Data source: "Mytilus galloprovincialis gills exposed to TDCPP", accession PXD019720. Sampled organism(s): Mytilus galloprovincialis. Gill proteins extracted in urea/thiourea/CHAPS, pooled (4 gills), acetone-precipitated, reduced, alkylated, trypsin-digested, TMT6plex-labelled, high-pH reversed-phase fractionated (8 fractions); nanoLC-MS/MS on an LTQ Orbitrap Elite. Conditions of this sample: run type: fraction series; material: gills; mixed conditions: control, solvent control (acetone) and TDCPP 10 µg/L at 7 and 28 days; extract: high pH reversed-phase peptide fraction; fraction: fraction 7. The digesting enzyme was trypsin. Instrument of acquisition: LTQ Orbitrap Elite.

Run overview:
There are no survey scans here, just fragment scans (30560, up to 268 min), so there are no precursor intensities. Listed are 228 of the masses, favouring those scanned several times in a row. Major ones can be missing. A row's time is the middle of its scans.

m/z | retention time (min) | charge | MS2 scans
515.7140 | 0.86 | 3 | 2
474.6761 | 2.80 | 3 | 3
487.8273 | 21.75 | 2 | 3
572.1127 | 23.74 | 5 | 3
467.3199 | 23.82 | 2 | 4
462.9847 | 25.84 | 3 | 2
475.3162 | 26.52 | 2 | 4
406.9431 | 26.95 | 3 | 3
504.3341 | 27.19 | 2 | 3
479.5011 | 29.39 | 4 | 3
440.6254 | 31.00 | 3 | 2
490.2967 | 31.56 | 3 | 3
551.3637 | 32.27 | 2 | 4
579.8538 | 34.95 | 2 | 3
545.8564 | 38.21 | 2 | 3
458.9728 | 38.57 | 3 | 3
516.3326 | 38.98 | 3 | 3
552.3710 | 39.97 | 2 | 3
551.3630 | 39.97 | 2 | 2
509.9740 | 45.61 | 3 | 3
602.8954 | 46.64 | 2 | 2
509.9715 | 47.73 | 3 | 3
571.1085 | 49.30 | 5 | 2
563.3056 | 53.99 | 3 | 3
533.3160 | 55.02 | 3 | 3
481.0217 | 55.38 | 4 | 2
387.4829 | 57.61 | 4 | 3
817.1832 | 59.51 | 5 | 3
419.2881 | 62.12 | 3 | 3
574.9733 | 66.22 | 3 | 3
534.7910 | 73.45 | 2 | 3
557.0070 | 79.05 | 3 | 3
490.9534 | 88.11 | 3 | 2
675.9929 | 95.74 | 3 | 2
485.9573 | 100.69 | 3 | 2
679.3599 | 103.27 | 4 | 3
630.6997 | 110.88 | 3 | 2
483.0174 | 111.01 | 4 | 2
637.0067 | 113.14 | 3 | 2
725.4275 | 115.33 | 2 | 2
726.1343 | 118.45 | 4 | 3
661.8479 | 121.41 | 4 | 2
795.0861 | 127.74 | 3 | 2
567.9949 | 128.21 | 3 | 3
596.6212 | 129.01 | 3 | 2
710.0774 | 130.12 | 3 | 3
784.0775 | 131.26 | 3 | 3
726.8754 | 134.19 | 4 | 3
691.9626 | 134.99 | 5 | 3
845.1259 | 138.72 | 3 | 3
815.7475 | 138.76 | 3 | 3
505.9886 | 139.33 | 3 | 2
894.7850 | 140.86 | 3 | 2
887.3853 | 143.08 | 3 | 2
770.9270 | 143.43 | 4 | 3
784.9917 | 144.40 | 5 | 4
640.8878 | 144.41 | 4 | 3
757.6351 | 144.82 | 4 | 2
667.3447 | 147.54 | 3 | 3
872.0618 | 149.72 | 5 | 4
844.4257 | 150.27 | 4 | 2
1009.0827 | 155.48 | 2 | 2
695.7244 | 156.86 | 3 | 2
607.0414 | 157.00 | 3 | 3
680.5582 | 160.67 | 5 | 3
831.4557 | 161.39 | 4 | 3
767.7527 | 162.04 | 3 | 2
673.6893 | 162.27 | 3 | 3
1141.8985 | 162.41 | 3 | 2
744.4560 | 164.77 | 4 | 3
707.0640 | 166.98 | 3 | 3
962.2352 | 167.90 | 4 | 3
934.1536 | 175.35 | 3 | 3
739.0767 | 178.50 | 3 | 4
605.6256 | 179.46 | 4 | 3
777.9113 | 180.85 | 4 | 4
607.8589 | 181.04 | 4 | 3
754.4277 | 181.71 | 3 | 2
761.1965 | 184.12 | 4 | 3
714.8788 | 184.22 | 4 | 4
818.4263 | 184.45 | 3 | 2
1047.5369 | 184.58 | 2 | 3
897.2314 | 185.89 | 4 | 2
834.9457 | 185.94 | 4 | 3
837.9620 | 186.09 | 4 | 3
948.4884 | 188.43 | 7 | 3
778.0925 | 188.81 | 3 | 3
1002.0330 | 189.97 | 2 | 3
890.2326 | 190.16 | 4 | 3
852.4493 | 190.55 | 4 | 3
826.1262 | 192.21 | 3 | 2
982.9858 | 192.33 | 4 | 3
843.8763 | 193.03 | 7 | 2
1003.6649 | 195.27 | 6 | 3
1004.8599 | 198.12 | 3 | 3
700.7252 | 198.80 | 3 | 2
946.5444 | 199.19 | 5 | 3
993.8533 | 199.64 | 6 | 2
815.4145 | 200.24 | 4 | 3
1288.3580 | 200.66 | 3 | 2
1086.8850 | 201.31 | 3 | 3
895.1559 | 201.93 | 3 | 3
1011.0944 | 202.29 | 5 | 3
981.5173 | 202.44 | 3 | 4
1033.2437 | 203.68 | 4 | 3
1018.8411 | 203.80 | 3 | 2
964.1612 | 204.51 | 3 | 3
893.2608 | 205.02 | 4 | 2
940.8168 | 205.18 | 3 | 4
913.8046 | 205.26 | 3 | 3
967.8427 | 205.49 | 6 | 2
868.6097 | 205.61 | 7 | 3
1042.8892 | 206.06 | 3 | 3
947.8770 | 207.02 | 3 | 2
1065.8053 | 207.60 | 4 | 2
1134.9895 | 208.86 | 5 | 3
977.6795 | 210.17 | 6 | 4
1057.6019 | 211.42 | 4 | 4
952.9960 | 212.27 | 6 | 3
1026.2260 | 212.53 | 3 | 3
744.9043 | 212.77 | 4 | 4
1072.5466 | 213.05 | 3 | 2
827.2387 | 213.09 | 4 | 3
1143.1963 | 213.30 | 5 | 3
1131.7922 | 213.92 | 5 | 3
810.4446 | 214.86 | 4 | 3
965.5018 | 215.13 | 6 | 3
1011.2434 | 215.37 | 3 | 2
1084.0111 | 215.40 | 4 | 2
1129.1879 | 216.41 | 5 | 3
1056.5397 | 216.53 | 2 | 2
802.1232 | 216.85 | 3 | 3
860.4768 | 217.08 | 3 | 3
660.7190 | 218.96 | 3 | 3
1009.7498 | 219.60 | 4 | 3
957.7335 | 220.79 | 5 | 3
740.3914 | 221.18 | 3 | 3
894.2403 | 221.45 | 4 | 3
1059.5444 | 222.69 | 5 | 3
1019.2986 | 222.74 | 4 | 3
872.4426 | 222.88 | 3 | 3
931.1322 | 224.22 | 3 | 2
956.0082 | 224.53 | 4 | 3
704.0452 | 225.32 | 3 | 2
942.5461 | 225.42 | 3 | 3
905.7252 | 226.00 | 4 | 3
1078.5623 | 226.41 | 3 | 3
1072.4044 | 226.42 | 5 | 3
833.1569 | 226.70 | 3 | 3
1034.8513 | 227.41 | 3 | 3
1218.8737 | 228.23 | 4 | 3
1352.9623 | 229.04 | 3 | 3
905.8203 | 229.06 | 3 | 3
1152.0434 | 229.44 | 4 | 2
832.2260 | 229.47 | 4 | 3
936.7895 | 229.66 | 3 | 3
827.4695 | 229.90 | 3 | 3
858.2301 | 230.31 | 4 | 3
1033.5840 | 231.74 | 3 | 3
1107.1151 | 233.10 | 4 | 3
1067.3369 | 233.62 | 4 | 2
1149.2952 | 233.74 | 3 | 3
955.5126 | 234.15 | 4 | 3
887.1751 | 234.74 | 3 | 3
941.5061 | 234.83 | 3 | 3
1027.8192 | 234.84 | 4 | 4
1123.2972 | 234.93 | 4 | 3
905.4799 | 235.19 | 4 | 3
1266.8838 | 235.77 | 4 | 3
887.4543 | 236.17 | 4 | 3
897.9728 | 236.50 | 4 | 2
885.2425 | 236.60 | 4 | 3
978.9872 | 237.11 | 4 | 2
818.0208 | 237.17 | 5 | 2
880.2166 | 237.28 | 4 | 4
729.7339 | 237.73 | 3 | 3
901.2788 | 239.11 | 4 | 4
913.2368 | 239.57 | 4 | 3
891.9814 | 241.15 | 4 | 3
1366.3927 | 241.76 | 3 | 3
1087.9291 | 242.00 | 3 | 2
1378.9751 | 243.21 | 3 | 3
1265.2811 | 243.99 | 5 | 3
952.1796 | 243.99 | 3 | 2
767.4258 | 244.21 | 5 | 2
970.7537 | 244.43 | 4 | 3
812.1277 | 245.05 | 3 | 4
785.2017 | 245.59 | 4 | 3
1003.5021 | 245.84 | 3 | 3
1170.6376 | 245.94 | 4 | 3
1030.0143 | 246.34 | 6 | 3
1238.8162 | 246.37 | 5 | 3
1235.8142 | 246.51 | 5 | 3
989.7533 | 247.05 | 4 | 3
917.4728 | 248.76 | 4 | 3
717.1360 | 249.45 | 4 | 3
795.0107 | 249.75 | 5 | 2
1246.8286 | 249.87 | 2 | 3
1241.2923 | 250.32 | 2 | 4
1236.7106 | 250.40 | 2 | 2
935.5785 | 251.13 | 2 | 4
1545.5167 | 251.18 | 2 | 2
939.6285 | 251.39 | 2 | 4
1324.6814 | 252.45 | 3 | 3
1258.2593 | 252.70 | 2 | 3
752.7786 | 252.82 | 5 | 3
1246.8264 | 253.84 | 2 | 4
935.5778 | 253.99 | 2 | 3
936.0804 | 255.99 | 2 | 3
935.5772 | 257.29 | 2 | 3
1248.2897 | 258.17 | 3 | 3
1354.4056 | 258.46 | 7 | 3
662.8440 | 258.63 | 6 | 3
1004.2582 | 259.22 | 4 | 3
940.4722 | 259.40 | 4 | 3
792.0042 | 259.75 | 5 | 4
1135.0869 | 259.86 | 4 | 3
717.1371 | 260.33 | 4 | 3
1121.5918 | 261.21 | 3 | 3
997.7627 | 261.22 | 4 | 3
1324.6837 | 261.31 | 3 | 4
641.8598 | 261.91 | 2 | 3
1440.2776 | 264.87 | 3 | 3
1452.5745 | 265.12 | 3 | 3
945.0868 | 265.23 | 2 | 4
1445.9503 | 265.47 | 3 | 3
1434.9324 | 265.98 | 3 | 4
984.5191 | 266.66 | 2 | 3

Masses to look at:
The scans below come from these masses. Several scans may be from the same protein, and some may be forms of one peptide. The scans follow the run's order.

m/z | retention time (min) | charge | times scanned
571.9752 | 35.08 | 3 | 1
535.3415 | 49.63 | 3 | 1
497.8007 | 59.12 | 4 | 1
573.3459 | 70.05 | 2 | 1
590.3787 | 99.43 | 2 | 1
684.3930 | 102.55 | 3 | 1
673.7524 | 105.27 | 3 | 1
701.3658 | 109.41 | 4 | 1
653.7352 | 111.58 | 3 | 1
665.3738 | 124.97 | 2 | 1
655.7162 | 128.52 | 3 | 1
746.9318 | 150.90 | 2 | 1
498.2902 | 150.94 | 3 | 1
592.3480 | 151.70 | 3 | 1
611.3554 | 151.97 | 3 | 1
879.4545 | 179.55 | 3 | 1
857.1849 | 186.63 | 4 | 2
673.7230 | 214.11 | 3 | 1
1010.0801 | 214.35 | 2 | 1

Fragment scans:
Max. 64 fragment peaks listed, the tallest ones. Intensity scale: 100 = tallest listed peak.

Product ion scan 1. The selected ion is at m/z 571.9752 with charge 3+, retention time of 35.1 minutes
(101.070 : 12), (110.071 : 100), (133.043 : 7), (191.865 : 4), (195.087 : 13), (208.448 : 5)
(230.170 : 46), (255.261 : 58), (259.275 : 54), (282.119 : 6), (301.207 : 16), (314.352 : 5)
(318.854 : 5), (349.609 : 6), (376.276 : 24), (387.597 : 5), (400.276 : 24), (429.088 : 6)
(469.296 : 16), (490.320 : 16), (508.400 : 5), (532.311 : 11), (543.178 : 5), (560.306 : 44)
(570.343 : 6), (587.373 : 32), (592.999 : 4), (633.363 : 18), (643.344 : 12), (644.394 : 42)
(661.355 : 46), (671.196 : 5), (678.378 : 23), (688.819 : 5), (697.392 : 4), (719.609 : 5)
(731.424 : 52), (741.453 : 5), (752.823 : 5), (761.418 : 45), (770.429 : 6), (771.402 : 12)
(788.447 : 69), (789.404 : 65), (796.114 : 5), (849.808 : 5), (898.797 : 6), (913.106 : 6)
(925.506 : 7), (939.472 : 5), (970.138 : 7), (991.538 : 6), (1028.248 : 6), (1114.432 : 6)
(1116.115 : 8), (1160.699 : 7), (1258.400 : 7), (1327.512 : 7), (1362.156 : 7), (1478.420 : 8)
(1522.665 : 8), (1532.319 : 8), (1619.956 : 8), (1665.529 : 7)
Peak assignments:
376.276,y1
490.320,y2
587.373,y3
644.394,y4
731.424,y5
788.447,y6
925.506,y7
301.207,b1
400.276,b2
560.306,b3
661.355,b4
570.343,y3-NH3
770.429,y6-H2O
643.344,b4-H2O
771.402,b5-H2O
532.311,a3
633.363,a4
195.087,internal HG
282.119,internal HGS
101.070,Imm-Q
110.071,Imm-H
133.043,Imm-C(cam)
230.170,whole tag
Top candidate: [+229.1629]-AVC[+57.0215]TQHGSGPNK[+229.1629]
Confidence: almost certain
Alternative assignments: n/a
Protein: Uncharacterized protein (MGAL_10B030747, A0A8B6FSI9)

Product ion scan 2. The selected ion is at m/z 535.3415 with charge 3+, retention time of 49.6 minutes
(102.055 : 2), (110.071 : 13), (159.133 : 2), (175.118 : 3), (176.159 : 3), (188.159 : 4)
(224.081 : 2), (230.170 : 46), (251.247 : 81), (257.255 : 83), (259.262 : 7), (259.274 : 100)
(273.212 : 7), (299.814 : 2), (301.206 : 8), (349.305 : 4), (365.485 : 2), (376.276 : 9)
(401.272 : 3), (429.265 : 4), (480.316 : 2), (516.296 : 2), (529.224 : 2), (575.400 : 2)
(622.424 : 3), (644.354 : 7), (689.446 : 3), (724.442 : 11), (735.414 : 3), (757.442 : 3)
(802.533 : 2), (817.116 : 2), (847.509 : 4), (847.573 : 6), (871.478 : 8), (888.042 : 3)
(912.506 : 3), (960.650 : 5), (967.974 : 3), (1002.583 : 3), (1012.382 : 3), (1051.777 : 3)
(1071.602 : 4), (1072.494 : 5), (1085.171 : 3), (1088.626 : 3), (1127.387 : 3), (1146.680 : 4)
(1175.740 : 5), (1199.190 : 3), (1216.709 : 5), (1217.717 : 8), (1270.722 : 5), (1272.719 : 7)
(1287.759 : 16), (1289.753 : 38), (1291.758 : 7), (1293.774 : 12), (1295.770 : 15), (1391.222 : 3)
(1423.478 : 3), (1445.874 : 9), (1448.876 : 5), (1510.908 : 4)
Peak assignments:
376.276,y1
847.573,y3
960.650,y4
1175.740,y6
301.206,b1
429.265,b2
516.296,b3
644.354,b4
757.442,b5
871.478,b6
273.212,a1
401.272,a2
230.170,whole tag
Top candidate: [+229.1629]-AQSQLNK[+229.1629]K[+229.1629]
Confidence: highly likely
Alternative assignments: n/a
Protein: DNA topoisomerase 2 (MGAL_10B066694, A0A8B6FY98)

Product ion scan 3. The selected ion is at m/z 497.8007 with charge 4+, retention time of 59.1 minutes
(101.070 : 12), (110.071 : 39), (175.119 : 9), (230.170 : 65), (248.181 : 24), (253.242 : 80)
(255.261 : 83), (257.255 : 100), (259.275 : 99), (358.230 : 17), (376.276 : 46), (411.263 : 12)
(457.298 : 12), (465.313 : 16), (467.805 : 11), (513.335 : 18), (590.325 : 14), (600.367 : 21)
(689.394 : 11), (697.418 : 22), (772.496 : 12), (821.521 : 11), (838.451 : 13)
Peak assignments:
376.276,y1
513.335,y2
600.367,y3
697.418,y4
821.521,b6
411.263,b6++
467.805,b7++
465.313,b2-H2O
101.070,Imm-Q
110.071,Imm-H
230.170,whole tag
Top candidate: [+229.1629]-RPPAVAITQQPSHK[+229.1629]
Confidence: highly likely
Alternative assignments: n/a
Protein: Fibronectin type-III domain-containing protein (MGAL_10B018343, A0A8B6G0F8)

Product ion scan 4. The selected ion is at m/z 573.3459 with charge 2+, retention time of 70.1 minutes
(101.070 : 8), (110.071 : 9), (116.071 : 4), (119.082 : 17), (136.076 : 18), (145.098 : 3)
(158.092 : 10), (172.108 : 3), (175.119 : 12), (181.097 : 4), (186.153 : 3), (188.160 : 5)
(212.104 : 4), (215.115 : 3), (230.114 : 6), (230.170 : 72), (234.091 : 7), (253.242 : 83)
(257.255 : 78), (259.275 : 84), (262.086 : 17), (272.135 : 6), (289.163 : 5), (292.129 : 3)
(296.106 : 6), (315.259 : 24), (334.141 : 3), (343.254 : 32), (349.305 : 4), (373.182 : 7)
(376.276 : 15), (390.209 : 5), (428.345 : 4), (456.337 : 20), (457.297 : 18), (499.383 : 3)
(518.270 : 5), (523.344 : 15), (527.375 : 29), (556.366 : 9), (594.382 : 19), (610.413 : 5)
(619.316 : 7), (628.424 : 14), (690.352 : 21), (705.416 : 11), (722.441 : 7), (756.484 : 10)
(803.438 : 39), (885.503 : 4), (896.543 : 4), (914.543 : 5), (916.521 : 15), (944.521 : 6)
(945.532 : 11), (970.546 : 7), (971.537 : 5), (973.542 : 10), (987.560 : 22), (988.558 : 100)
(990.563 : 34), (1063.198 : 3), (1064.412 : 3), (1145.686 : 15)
Peak assignments:
175.119,y1
289.163,y3
390.209,y4
518.270,y5
619.316,y6
690.352,y7
803.438,y8
343.254,b1
456.337,b2
527.375,b3
628.424,b4
756.484,b5
914.543,b7
158.092,y1-NH3
215.115,y2-NH3
272.135,y3-NH3
373.182,y4-NH3
610.413,b4-H2O
896.543,b7-H2O
315.259,a1
428.345,a2
499.383,a3
1145.686,p
101.070,Imm-Q
230.170,whole tag
Top candidate: [+229.1629]-LLATQTGGR
Confidence: almost certain
Alternative assignments: n/a
Protein: VWFA domain-containing protein (MGAL_10B062745, A0A8B6BTV5)

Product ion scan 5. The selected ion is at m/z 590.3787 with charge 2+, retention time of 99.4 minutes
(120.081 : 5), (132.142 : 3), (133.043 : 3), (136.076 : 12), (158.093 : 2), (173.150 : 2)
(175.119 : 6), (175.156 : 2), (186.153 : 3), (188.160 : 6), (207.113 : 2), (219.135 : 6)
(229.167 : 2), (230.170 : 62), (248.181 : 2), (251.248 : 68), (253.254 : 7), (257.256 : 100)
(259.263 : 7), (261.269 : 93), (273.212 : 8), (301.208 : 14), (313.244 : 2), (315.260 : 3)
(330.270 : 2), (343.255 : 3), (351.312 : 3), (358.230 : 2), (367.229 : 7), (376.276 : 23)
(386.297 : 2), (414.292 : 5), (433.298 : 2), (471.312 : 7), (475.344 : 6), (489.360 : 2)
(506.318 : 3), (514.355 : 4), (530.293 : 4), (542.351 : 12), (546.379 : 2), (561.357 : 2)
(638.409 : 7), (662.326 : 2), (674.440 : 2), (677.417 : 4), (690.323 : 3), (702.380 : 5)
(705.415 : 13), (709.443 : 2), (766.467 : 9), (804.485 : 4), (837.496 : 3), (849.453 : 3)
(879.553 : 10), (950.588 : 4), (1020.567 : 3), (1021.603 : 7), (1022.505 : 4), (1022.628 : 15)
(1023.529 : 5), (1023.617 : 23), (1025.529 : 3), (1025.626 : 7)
Peak assignments:
376.276,y1
475.344,y2
638.409,y3
709.443,y4
766.467,y5
879.553,y6
301.208,b1
414.292,b2
471.312,b3
542.351,b4
705.415,b5
804.485,b6
273.212,a1
386.297,a2
514.355,a4
677.417,a5
136.076,Imm-Y
230.170,whole tag
Top candidate: [+229.1629]-ALGAYVK[+229.1629]
Confidence: almost certain
Alternative assignments: n/a
Protein: All-trans-retinol dehydrogenase (NAD+) (MGAL_10B071857, A0A8B6CKL4)

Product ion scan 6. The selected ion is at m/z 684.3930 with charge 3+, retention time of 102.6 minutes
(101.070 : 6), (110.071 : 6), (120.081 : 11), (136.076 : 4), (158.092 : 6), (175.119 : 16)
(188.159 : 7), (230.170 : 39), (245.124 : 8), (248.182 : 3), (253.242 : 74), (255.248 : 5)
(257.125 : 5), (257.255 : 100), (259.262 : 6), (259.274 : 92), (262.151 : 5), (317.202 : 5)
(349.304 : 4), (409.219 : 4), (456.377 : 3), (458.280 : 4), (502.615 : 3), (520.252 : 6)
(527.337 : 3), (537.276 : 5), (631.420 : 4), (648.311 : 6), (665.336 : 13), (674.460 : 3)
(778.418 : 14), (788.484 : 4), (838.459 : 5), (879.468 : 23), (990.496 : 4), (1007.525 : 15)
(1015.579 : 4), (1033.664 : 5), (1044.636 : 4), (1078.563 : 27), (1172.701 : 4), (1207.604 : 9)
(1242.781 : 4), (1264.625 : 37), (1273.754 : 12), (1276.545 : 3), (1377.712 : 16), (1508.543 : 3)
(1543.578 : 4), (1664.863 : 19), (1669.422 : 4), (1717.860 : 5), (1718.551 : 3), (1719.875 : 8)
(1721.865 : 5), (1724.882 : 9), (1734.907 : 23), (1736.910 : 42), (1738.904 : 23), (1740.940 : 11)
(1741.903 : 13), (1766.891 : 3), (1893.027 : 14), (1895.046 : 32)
Peak assignments:
175.119,y1
262.151,y2
409.219,y3
537.276,y4
665.336,y5
778.418,y6
879.468,y7
1007.525,y8
1078.563,y9
1207.604,y10
1264.625,y11
1377.712,y12
317.202,b1
674.460,b2
1044.636,b6
1172.701,b7
1273.754,b8
158.092,y1-NH3
245.124,y2-NH3
520.252,y4-NH3
648.311,y5-NH3
990.496,y8-NH3
101.070,Imm-Q
120.081,Imm-F
230.170,whole tag
Top candidate: [+229.1629]-SK[+229.1629]LGEAQTLQQFSR
Confidence: almost certain
Alternative assignments: n/a
Protein: Spectrin alpha (MGAL_10B045158, A0A8B6D810)

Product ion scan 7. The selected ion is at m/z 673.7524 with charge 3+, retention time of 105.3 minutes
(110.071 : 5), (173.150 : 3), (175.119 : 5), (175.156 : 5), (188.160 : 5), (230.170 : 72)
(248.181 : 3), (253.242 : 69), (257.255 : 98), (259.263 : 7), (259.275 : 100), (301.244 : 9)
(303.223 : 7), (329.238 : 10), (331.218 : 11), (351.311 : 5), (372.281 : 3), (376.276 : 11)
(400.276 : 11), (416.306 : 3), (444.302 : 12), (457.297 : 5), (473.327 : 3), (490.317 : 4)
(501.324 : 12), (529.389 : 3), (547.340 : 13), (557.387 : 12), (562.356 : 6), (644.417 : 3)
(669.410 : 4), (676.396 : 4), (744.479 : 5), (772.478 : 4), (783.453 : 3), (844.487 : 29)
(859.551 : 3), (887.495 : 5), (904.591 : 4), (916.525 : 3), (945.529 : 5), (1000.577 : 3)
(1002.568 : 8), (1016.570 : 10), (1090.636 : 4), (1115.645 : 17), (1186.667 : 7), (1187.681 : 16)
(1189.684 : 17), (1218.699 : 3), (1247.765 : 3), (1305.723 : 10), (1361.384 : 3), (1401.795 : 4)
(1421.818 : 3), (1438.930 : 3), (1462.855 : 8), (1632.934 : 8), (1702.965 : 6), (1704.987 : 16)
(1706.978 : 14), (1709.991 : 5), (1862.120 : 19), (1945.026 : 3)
Peak assignments:
376.276,y1
490.317,y2
547.340,y3
904.591,y4
1247.765,y7
1462.855,y9
331.218,b1
444.302,b2
557.387,b3
644.417,b4
772.478,b5
1002.568,b7
1115.645,b8
303.223,a1
416.306,a2
529.389,a3
744.479,a5
230.170,whole tag
Top candidate: [+229.1629]-TLLSQTELK[+229.1629]GNK[+229.1629]
Confidence: almost certain
Alternative assignments: n/a
Protein: Spectrin alpha (MGAL_10B045158, A0A8B6D810)

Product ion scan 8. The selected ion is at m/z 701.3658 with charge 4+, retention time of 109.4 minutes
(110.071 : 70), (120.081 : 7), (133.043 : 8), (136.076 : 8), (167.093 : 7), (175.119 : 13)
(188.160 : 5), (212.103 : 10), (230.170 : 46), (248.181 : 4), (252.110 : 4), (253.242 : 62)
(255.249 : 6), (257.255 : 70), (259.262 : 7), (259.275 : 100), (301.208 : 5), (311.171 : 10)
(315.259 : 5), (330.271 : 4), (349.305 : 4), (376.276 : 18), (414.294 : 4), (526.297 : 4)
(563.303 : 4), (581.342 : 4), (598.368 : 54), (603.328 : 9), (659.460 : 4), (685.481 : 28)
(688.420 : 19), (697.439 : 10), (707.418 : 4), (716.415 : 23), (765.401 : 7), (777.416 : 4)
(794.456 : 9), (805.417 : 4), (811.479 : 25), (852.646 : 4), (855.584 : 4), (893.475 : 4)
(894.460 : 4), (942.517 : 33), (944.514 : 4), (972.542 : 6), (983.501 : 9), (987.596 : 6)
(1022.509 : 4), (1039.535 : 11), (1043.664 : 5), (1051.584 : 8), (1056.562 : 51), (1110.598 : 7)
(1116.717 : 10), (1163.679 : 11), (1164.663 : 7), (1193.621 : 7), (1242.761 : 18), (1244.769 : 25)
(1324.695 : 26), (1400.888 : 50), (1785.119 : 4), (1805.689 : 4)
Peak assignments:
175.119,y1
598.368,y5
697.439,y6
811.479,y7
942.517,y8
1056.562,y9
1193.621,y10
1051.584,b4
526.297,b4++
1164.663,b5
1324.695,b6
805.417,b9++
581.342,y5-NH3
794.456,y7-NH3
1039.535,y9-NH3
311.171,internal NVP
110.071,Imm-H
133.043,Imm-C(cam)
136.076,Imm-Y
230.170,whole tag
Top candidate: [+229.1629]-K[+229.1629]YE[+57.0215]DIC[+57.0215]PSTHNMNVPNVIR
Confidence: about even
Alternative assignments: [+229.1629]-K[+229.1629]YED[+57.0215]IC[+57.0215]PSTHNMNVPNVIR, less likely
Too few site-determining ions to place the modification firmly.
Protein: Translation initiation factor 5A (MGAL_10B070807, A0A8B6BUC5), if the peptide is right

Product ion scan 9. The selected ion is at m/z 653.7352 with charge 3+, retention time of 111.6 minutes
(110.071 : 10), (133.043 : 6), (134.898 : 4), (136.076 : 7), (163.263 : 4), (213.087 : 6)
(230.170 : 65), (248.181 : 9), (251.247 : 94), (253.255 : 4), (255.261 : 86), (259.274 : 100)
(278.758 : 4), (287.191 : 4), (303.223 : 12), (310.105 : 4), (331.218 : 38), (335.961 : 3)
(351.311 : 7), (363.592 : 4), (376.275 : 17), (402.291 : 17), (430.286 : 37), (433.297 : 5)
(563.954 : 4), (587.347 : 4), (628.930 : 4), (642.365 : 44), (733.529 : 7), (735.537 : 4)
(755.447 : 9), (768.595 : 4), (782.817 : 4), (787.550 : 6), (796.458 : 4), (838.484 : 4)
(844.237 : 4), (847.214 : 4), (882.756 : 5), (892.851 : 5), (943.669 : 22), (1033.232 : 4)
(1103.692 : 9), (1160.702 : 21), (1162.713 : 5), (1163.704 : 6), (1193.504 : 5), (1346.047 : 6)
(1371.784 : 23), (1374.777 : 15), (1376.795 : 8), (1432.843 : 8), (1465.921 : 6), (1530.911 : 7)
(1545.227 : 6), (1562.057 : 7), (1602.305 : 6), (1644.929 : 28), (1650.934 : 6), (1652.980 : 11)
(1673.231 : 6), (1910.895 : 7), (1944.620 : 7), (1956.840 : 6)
Peak assignments:
376.275,y1
733.529,y2
943.669,y4
1103.692,y5
1432.843,y8
331.218,b1
430.286,b2
642.365,b4
755.447,b5
838.484,b6-H2O
303.223,a1
402.291,a2
133.043,Imm-C(cam)
230.170,whole tag
Top candidate: [+229.1629]-TVPN[+0.9840]LTC[+57.0215]PIK[+229.1629]K[+229.1629]
Confidence: almost certain
Alternative assignments: n/a
Protein: MD-2-related lipid-recognition domain-containing protein (MGAL_10B057999, A0A8B6HSA5)

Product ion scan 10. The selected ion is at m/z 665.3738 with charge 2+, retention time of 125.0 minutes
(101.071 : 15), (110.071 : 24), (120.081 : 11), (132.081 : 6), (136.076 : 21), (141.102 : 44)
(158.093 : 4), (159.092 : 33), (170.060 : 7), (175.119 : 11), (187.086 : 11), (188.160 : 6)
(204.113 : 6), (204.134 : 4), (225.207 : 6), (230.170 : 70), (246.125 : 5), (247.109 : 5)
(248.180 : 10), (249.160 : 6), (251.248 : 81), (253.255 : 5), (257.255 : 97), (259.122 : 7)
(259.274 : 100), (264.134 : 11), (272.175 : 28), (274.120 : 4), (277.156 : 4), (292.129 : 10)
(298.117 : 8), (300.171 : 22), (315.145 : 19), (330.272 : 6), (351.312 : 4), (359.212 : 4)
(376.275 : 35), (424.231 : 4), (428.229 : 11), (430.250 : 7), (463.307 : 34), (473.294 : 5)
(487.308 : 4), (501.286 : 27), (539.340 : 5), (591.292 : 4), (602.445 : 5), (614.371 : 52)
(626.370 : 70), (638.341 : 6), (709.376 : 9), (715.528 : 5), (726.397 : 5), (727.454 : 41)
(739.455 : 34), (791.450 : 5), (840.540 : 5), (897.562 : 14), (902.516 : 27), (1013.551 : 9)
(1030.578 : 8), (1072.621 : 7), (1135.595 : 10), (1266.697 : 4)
Peak assignments:
376.275,y1
463.307,y2
626.370,y3
739.455,y4
902.516,y5
1030.578,y6
300.171,b2
428.229,b3
591.292,b4
1013.551,y6-NH3
272.175,a2
101.071,Imm-Q
136.076,Imm-Y
159.092,Imm-W
230.170,whole tag
Top candidate: IWQYIYSK[+229.1629]
Confidence: almost certain
Alternative assignments: n/a
Protein: Centractin (MGAL_10B091562, A0A8B6FXI7)

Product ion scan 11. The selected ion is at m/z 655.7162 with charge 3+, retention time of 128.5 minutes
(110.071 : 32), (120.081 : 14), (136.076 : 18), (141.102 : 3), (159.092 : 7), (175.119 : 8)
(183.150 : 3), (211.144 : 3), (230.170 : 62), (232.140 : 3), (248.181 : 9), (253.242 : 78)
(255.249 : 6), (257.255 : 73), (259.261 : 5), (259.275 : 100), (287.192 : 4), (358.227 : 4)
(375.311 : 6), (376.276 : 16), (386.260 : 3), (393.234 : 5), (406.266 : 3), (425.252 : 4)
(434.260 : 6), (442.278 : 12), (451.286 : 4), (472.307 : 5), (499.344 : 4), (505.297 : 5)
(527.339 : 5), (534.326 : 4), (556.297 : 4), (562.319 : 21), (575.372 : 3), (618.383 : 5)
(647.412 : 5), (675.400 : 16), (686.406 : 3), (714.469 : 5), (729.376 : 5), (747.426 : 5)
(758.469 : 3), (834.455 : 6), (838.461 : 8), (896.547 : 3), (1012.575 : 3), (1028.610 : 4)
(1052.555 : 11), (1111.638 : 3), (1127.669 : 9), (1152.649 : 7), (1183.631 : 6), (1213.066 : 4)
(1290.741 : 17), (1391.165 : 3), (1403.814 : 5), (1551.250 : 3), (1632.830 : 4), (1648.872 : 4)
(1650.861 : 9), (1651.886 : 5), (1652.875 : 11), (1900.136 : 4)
Peak assignments:
175.119,y1
232.140,y2
442.278,y4
1028.610,y7
1127.669,y8
1290.741,y9
1403.814,y10
287.192,b1
434.260,b2
562.319,b3
675.400,b4
838.461,b5
1052.555,b7
425.252,y4-NH3
896.547,y6-NH3
406.266,a2
534.326,a3
647.412,a4
686.406,internal VDNK[+229.1629]
120.081,Imm-F
136.076,Imm-Y
230.170,whole tag
Top candidate: [+229.1629]-GFQIYVDNK[+229.1629]PLGR
Confidence: almost certain
Alternative assignments: n/a
Protein: Fibronectin type-III domain-containing protein (MGAL_10B018343, A0A8B6G0F8)

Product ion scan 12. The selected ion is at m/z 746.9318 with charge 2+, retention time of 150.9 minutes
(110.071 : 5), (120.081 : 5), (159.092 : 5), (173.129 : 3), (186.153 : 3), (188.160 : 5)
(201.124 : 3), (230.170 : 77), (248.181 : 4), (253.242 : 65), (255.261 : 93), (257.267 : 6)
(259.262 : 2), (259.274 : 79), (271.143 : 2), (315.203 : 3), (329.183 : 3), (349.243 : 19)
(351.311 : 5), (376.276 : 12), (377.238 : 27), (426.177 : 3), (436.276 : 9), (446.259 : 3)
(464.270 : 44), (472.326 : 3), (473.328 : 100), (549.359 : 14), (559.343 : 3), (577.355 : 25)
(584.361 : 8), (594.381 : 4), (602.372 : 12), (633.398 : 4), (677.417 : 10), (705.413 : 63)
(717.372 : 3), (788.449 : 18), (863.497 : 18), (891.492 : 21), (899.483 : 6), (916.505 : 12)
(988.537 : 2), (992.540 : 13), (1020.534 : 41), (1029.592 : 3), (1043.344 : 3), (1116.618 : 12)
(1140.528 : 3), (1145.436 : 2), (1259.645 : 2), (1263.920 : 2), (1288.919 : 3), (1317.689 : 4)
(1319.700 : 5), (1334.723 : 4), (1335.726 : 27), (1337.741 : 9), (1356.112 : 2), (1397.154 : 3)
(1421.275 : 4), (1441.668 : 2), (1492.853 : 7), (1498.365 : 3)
Peak assignments:
376.276,y1
473.328,y2
602.372,y3
788.449,y4
916.505,y5
1029.592,y6
1116.618,y7
377.238,b1
464.270,b2
577.355,b3
705.413,b4
891.492,b5
1020.534,b6
584.361,y3-H2O
899.483,y5-NH3
446.259,b2-H2O
559.343,b3-H2O
349.243,a1
436.276,a2
549.359,a3
677.417,a4
863.497,a5
992.540,a6
1492.853,p
173.129,internal SI-CO
201.124,internal SI
329.183,internal SIQ
120.081,Imm-F
159.092,Imm-W
230.170,whole tag
Top candidate: [+229.1629]-FSIQWEPK[+229.1629]
Confidence: almost certain
Alternative assignments: n/a
Protein: MD-2-related lipid-recognition domain-containing protein (MGAL_10B057999, A0A8B6HSA5)

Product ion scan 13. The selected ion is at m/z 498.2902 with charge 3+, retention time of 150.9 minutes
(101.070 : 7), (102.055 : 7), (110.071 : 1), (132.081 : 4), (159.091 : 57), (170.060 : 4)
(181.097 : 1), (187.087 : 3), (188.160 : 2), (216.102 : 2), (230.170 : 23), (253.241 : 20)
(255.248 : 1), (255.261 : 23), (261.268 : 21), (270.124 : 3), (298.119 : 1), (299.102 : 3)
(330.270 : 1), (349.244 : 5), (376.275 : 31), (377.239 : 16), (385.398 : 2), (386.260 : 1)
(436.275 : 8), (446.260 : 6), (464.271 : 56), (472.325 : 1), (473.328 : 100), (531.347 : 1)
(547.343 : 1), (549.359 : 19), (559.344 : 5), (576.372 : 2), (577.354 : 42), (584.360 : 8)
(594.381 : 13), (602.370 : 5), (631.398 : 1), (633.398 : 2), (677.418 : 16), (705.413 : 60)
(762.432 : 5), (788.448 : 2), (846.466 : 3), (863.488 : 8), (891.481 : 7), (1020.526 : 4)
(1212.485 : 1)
Same neutral mass as scan 12, in a different charge state and at about the same time. Shared peaks include scan 12's b2, b3, b4, b6, y1, y2, y3 and y4.
Peak assignments:
376.275,y1
473.328,y2
602.370,y3
788.448,y4
377.239,b1
464.271,b2
577.354,b3
705.413,b4
1020.526,b6
584.360,y3-H2O
446.260,b2-H2O
559.344,b3-H2O
349.244,a1
436.275,a2
549.359,a3
677.418,a4
101.070,Imm-Q
102.055,Imm-E
159.091,Imm-W
230.170,whole tag
Top candidate: [+229.1629]-FSIQWEPK[+229.1629]
Confidence: almost certain
Alternative assignments: n/a
Protein: MD-2-related lipid-recognition domain-containing protein (MGAL_10B057999, A0A8B6HSA5)

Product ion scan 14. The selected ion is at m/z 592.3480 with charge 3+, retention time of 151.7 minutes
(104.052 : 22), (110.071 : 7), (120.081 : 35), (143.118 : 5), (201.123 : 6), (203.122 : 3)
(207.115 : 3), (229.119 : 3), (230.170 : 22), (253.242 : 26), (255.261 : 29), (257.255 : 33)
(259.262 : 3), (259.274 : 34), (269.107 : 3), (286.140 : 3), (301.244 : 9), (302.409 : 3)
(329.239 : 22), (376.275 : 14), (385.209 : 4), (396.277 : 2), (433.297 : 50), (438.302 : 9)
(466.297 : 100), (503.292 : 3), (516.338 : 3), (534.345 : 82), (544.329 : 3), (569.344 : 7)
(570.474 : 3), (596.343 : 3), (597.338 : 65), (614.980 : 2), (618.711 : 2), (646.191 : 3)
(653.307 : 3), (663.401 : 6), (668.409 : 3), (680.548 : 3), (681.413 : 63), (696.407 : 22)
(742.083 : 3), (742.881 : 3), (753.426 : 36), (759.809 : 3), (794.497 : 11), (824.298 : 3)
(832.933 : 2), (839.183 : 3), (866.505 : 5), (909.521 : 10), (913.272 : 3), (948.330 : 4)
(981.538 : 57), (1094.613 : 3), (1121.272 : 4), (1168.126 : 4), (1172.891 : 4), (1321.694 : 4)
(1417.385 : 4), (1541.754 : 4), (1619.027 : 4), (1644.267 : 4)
Peak assignments:
376.275,y1
433.297,y2
534.345,y3
681.413,y4
794.497,y5
909.521,y6
329.239,b1
466.297,b2
597.338,b3
696.407,b4
753.426,b5
866.505,b6
981.538,b7
1094.613,b8
516.338,y3-H2O
663.401,y4-H2O
503.292,y7-NH3++
301.244,a1
438.302,a2
569.344,a3
668.409,a4
201.123,internal ID-CO
229.119,internal ID
269.107,internal HM
286.140,internal GID
385.209,internal VGID
104.052,Imm-M
110.071,Imm-H
120.081,Imm-F
230.170,whole tag
Top candidate: [+229.1629]-VHMVGIDIFTGK[+229.1629]
Confidence: almost certain
Alternative assignments: n/a
Protein: Translation initiation factor 5A (MGAL_10B070807, A0A8B6BUC5)

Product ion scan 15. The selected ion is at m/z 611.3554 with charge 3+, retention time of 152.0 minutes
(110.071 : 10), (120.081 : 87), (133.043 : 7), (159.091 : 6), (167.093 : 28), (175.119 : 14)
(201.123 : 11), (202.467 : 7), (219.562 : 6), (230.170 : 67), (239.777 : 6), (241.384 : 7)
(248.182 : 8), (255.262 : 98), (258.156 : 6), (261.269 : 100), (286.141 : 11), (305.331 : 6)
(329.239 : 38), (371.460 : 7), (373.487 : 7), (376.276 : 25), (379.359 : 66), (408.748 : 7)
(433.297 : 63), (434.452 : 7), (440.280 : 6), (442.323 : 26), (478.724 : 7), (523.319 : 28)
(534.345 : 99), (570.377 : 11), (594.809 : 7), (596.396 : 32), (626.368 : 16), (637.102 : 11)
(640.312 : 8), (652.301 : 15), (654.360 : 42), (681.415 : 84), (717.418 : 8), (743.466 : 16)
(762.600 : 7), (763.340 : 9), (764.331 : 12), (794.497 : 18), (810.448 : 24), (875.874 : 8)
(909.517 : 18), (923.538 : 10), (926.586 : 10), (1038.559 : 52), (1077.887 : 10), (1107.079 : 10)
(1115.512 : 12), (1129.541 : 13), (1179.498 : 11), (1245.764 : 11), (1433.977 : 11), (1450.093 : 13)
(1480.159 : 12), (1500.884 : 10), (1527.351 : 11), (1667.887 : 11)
Compared with scan 14, the neutral mass is about 57.02 Da heavier. Recurring here: scan 14's b1, y1, y2, y3, y4, y5 and y6. Shifted by that mass: scan 14's b2 to 523.319, b3 to 654.360, b5 to 810.448, b6 to 923.538, b7 to 1038.559.
Peak assignments:
376.276,y1
433.297,y2
534.345,y3
681.415,y4
794.497,y5
909.517,y6
329.239,b1
523.319,b2
654.360,b3
810.448,b5
923.538,b6
1038.559,b7
626.368,a3
286.141,internal GID
110.071,Imm-H
120.081,Imm-F
230.170,whole tag
Top candidate: [+229.1629]-VH[+57.0215]MVGIDIFTGK[+229.1629]
Confidence: more likely than not
Alternative assignments: n/a
Protein: Translation initiation factor 5A (MGAL_10B070807, A0A8B6BUC5), if the peptide is right

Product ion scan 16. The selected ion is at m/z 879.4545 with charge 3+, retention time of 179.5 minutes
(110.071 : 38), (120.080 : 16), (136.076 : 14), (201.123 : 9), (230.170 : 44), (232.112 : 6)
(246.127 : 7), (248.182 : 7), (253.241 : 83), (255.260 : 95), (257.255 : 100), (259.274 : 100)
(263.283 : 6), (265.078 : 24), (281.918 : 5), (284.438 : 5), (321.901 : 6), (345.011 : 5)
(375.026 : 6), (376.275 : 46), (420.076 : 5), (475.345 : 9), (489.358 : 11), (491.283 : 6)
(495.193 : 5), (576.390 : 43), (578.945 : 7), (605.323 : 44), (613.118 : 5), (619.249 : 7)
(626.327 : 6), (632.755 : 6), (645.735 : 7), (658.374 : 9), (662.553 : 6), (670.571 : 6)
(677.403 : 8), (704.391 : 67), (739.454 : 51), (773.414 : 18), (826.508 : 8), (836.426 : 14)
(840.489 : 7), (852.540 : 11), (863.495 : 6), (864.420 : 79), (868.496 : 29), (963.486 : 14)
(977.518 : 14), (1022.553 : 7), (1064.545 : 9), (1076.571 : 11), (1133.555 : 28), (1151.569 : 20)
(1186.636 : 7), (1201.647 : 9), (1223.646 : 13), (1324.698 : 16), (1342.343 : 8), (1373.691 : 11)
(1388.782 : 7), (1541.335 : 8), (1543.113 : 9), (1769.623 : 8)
Peak assignments:
376.275,y1
489.358,y2
576.390,y3
739.454,y4
852.540,y5
491.283,b3
605.323,b5
704.391,b6
864.420,b7
963.486,b8
1064.545,b9
1151.569,b10
1133.555,b10-H2O
836.426,a7
120.080,Imm-F
136.076,Imm-Y
230.170,whole tag
Top candidate: [+229.1629]-GGFGGVC[+57.0215]VTSIGDSTC[+57.0215]LYSLK[+229.1629]
Confidence: almost certain
Alternative assignments: n/a
Protein: Uncharacterized protein (MGAL_10B030747, A0A8B6FSI9)

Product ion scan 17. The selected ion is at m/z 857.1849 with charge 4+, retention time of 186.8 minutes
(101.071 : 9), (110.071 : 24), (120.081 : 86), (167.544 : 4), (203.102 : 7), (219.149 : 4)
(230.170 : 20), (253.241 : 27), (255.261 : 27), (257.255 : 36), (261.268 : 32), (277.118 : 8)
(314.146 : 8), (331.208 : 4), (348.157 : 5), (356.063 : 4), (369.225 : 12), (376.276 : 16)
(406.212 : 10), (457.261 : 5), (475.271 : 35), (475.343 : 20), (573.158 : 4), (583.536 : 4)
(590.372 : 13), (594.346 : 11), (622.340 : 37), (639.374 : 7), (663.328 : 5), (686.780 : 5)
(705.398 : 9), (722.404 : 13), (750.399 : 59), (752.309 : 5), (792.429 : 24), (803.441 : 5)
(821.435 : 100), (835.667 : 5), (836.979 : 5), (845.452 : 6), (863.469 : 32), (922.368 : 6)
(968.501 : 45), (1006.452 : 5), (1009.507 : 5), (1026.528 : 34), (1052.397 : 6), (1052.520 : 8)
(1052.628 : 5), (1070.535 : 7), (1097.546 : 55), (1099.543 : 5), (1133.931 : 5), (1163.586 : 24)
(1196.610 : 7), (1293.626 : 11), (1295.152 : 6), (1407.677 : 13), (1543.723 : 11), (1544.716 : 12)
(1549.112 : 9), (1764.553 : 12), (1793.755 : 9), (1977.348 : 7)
Peak assignments:
376.276,y1
475.343,y2
590.372,y3
705.398,y4
792.429,y5
863.469,y6
1026.528,y7
1163.586,y8
1543.723,y11
475.271,b3
622.340,b4
750.399,b5
821.435,b6
968.501,b7
1097.546,b8
1196.610,b9
845.452,y6-H2O
1009.507,y7-NH3
457.261,b3-H2O
594.346,a4
722.404,a5
277.118,internal FE
314.146,internal GQQ
348.157,internal AFE
101.071,Imm-Q
110.071,Imm-H
120.081,Imm-F
230.170,whole tag
1544.716,y11 13C
Top candidate: [+229.1629]-SGTFQAFEVFGQQLLHNEHYASDDVK[+229.1629]
Confidence: almost certain
Alternative assignments: n/a
Protein: Spectrin alpha (MGAL_10B045158, A0A8B6D810)

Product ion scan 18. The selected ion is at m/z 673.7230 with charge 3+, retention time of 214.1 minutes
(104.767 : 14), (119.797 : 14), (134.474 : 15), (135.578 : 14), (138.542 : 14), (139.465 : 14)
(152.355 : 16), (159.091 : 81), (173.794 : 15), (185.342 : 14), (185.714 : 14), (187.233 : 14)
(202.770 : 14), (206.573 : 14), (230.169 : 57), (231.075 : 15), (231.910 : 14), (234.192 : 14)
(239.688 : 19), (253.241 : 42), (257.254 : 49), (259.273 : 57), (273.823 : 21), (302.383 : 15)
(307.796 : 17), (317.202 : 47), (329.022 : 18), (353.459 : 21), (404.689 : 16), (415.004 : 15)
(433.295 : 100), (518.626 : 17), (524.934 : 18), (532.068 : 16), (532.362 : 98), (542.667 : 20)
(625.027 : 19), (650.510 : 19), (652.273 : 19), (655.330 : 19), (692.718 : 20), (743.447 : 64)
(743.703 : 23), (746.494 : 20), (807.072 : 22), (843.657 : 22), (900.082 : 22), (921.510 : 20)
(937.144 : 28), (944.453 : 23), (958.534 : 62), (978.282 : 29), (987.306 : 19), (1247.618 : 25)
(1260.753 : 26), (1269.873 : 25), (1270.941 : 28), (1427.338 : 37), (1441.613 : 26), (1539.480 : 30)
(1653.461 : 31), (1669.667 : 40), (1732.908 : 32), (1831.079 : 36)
Peak assignments:
433.295,y2
532.362,y3
746.494,y5
743.447,b5
958.534,b7
159.091,Imm-W
230.169,whole tag
Top candidate: [+229.1629]-LESLASQWETLVGK[+229.1629]
Confidence: highly likely
Alternative assignments: n/a
Protein: Spectrin alpha (MGAL_10B045158, A0A8B6D810)

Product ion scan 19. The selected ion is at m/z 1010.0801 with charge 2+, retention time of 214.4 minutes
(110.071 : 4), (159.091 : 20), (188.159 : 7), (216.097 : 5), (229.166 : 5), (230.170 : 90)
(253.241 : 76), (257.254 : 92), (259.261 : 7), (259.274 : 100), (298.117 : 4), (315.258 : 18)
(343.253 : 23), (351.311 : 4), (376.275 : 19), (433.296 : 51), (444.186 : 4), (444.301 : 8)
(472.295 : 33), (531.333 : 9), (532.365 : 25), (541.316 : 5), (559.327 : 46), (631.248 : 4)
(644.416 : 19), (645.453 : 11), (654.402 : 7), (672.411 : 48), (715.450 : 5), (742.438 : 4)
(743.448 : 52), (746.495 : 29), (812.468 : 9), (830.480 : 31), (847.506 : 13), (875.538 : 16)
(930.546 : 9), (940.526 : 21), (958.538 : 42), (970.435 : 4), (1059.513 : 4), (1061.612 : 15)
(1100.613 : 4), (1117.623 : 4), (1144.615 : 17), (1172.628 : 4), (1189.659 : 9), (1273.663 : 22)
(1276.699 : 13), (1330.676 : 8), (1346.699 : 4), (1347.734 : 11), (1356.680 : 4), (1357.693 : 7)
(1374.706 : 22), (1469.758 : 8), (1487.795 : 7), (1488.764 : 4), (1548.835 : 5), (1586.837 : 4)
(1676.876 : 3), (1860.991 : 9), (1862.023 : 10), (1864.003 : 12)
Same neutral mass as scan 18, at another charge and at about the same time. The peaks in common include scan 18's b5, b7, y2, y3 and y5.
Peak assignments:
376.275,y1
433.296,y2
532.365,y3
645.453,y4
746.495,y5
875.538,y6
1061.612,y7
1276.699,y9
1347.734,y10
343.253,b1
472.295,b2
559.327,b3
672.411,b4
743.448,b5
830.480,b6
958.538,b7
1144.615,b8
1273.663,b9
1374.706,b10
1487.795,b11
541.316,b3-H2O
654.402,b4-H2O
812.468,b6-H2O
940.526,b7-H2O
315.258,a1
444.301,a2
531.333,a3
644.416,a4
715.450,a5
930.546,a7
216.097,internal SQ
444.186,internal QWE
159.091,Imm-W
230.170,whole tag
Top candidate: [+229.1629]-LESLASQWETLVGK[+229.1629]
Confidence: almost certain
Alternative assignments: n/a
Protein: Spectrin alpha (MGAL_10B045158, A0A8B6D810)

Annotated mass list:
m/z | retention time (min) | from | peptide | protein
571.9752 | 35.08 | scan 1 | [+229.1629]-AVC[+57.0215]TQHGSGPNK[+229.1629] | Uncharacterized protein (A0A8B6FSI9)
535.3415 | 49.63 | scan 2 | [+229.1629]-AQSQLNK[+229.1629]K[+229.1629] | DNA topoisomerase 2 (A0A8B6FY98)
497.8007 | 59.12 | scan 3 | [+229.1629]-RPPAVAITQQPSHK[+229.1629] | Fibronectin type-III domain-containing protein (A0A8B6G0F8)
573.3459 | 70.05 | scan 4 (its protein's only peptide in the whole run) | [+229.1629]-LLATQTGGR | VWFA domain-containing protein (A0A8B6BTV5) (rests on one peptide)
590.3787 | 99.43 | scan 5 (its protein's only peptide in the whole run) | [+229.1629]-ALGAYVK[+229.1629] | All-trans-retinol dehydrogenase (NAD+) (A0A8B6CKL4) (rests on one peptide)
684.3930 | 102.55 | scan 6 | [+229.1629]-SK[+229.1629]LGEAQTLQQFSR | Spectrin alpha (A0A8B6D810)
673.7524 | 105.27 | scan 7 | [+229.1629]-TLLSQTELK[+229.1629]GNK[+229.1629] | Spectrin alpha (A0A8B6D810)
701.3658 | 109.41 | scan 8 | [+229.1629]-K[+229.1629]YE[+57.0215]DIC[+57.0215]PSTHNMNVPNVIR (only a guess) | Translation initiation factor 5A (A0A8B6BUC5), if the peptide is right
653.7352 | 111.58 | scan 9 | [+229.1629]-TVPN[+0.9840]LTC[+57.0215]PIK[+229.1629]K[+229.1629] | MD-2-related lipid-recognition domain-containing protein (A0A8B6HSA5)
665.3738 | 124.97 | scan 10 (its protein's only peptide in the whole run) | IWQYIYSK[+229.1629] | Centractin (A0A8B6FXI7) (rests on one peptide)
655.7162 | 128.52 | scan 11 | [+229.1629]-GFQIYVDNK[+229.1629]PLGR | Fibronectin type-III domain-containing protein (A0A8B6G0F8)
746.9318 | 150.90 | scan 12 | [+229.1629]-FSIQWEPK[+229.1629] | MD-2-related lipid-recognition domain-containing protein (A0A8B6HSA5)
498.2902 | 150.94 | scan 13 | [+229.1629]-FSIQWEPK[+229.1629] | MD-2-related lipid-recognition domain-containing protein (A0A8B6HSA5)
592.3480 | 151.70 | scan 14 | [+229.1629]-VHMVGIDIFTGK[+229.1629] | Translation initiation factor 5A (A0A8B6BUC5)
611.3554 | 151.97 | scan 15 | [+229.1629]-VH[+57.0215]MVGIDIFTGK[+229.1629] (uncertain) | Translation initiation factor 5A (A0A8B6BUC5), if the peptide is right
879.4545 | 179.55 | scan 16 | [+229.1629]-GGFGGVC[+57.0215]VTSIGDSTC[+57.0215]LYSLK[+229.1629] | Uncharacterized protein (A0A8B6FSI9)
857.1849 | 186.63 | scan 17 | [+229.1629]-SGTFQAFEVFGQQLLHNEHYASDDVK[+229.1629] | Spectrin alpha (A0A8B6D810)
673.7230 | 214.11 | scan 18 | [+229.1629]-LESLASQWETLVGK[+229.1629] | Spectrin alpha (A0A8B6D810)
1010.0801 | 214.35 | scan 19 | [+229.1629]-LESLASQWETLVGK[+229.1629] | Spectrin alpha (A0A8B6D810)

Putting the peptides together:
- Scans 1 and 16: 2 peptides of Uncharacterized protein (MGAL_10B030747, A0A8B6FSI9). These scans cover residues 115-135 and 471-482 of its 569 residues.
- Scans 3 and 11: 2 peptides of Fibronectin type-III domain-containing protein (MGAL_10B018343, A0A8B6G0F8). These scans cover residues 337-349 and 397-410 of its 2164 residues.
- Scans 6, 7, 17, 18 and 19: 4 peptides of Spectrin alpha (MGAL_10B045158, A0A8B6D810). These scans cover residues 665-676, 1351-1376, 1502-1515 and 1590-1603 of its 2423 residues.
- Scans 9, 12 and 13: 2 peptides of MD-2-related lipid-recognition domain-containing protein (MGAL_10B057999, A0A8B6HSA5). These scans cover residues 259-266 and 320-330 of its 376 residues.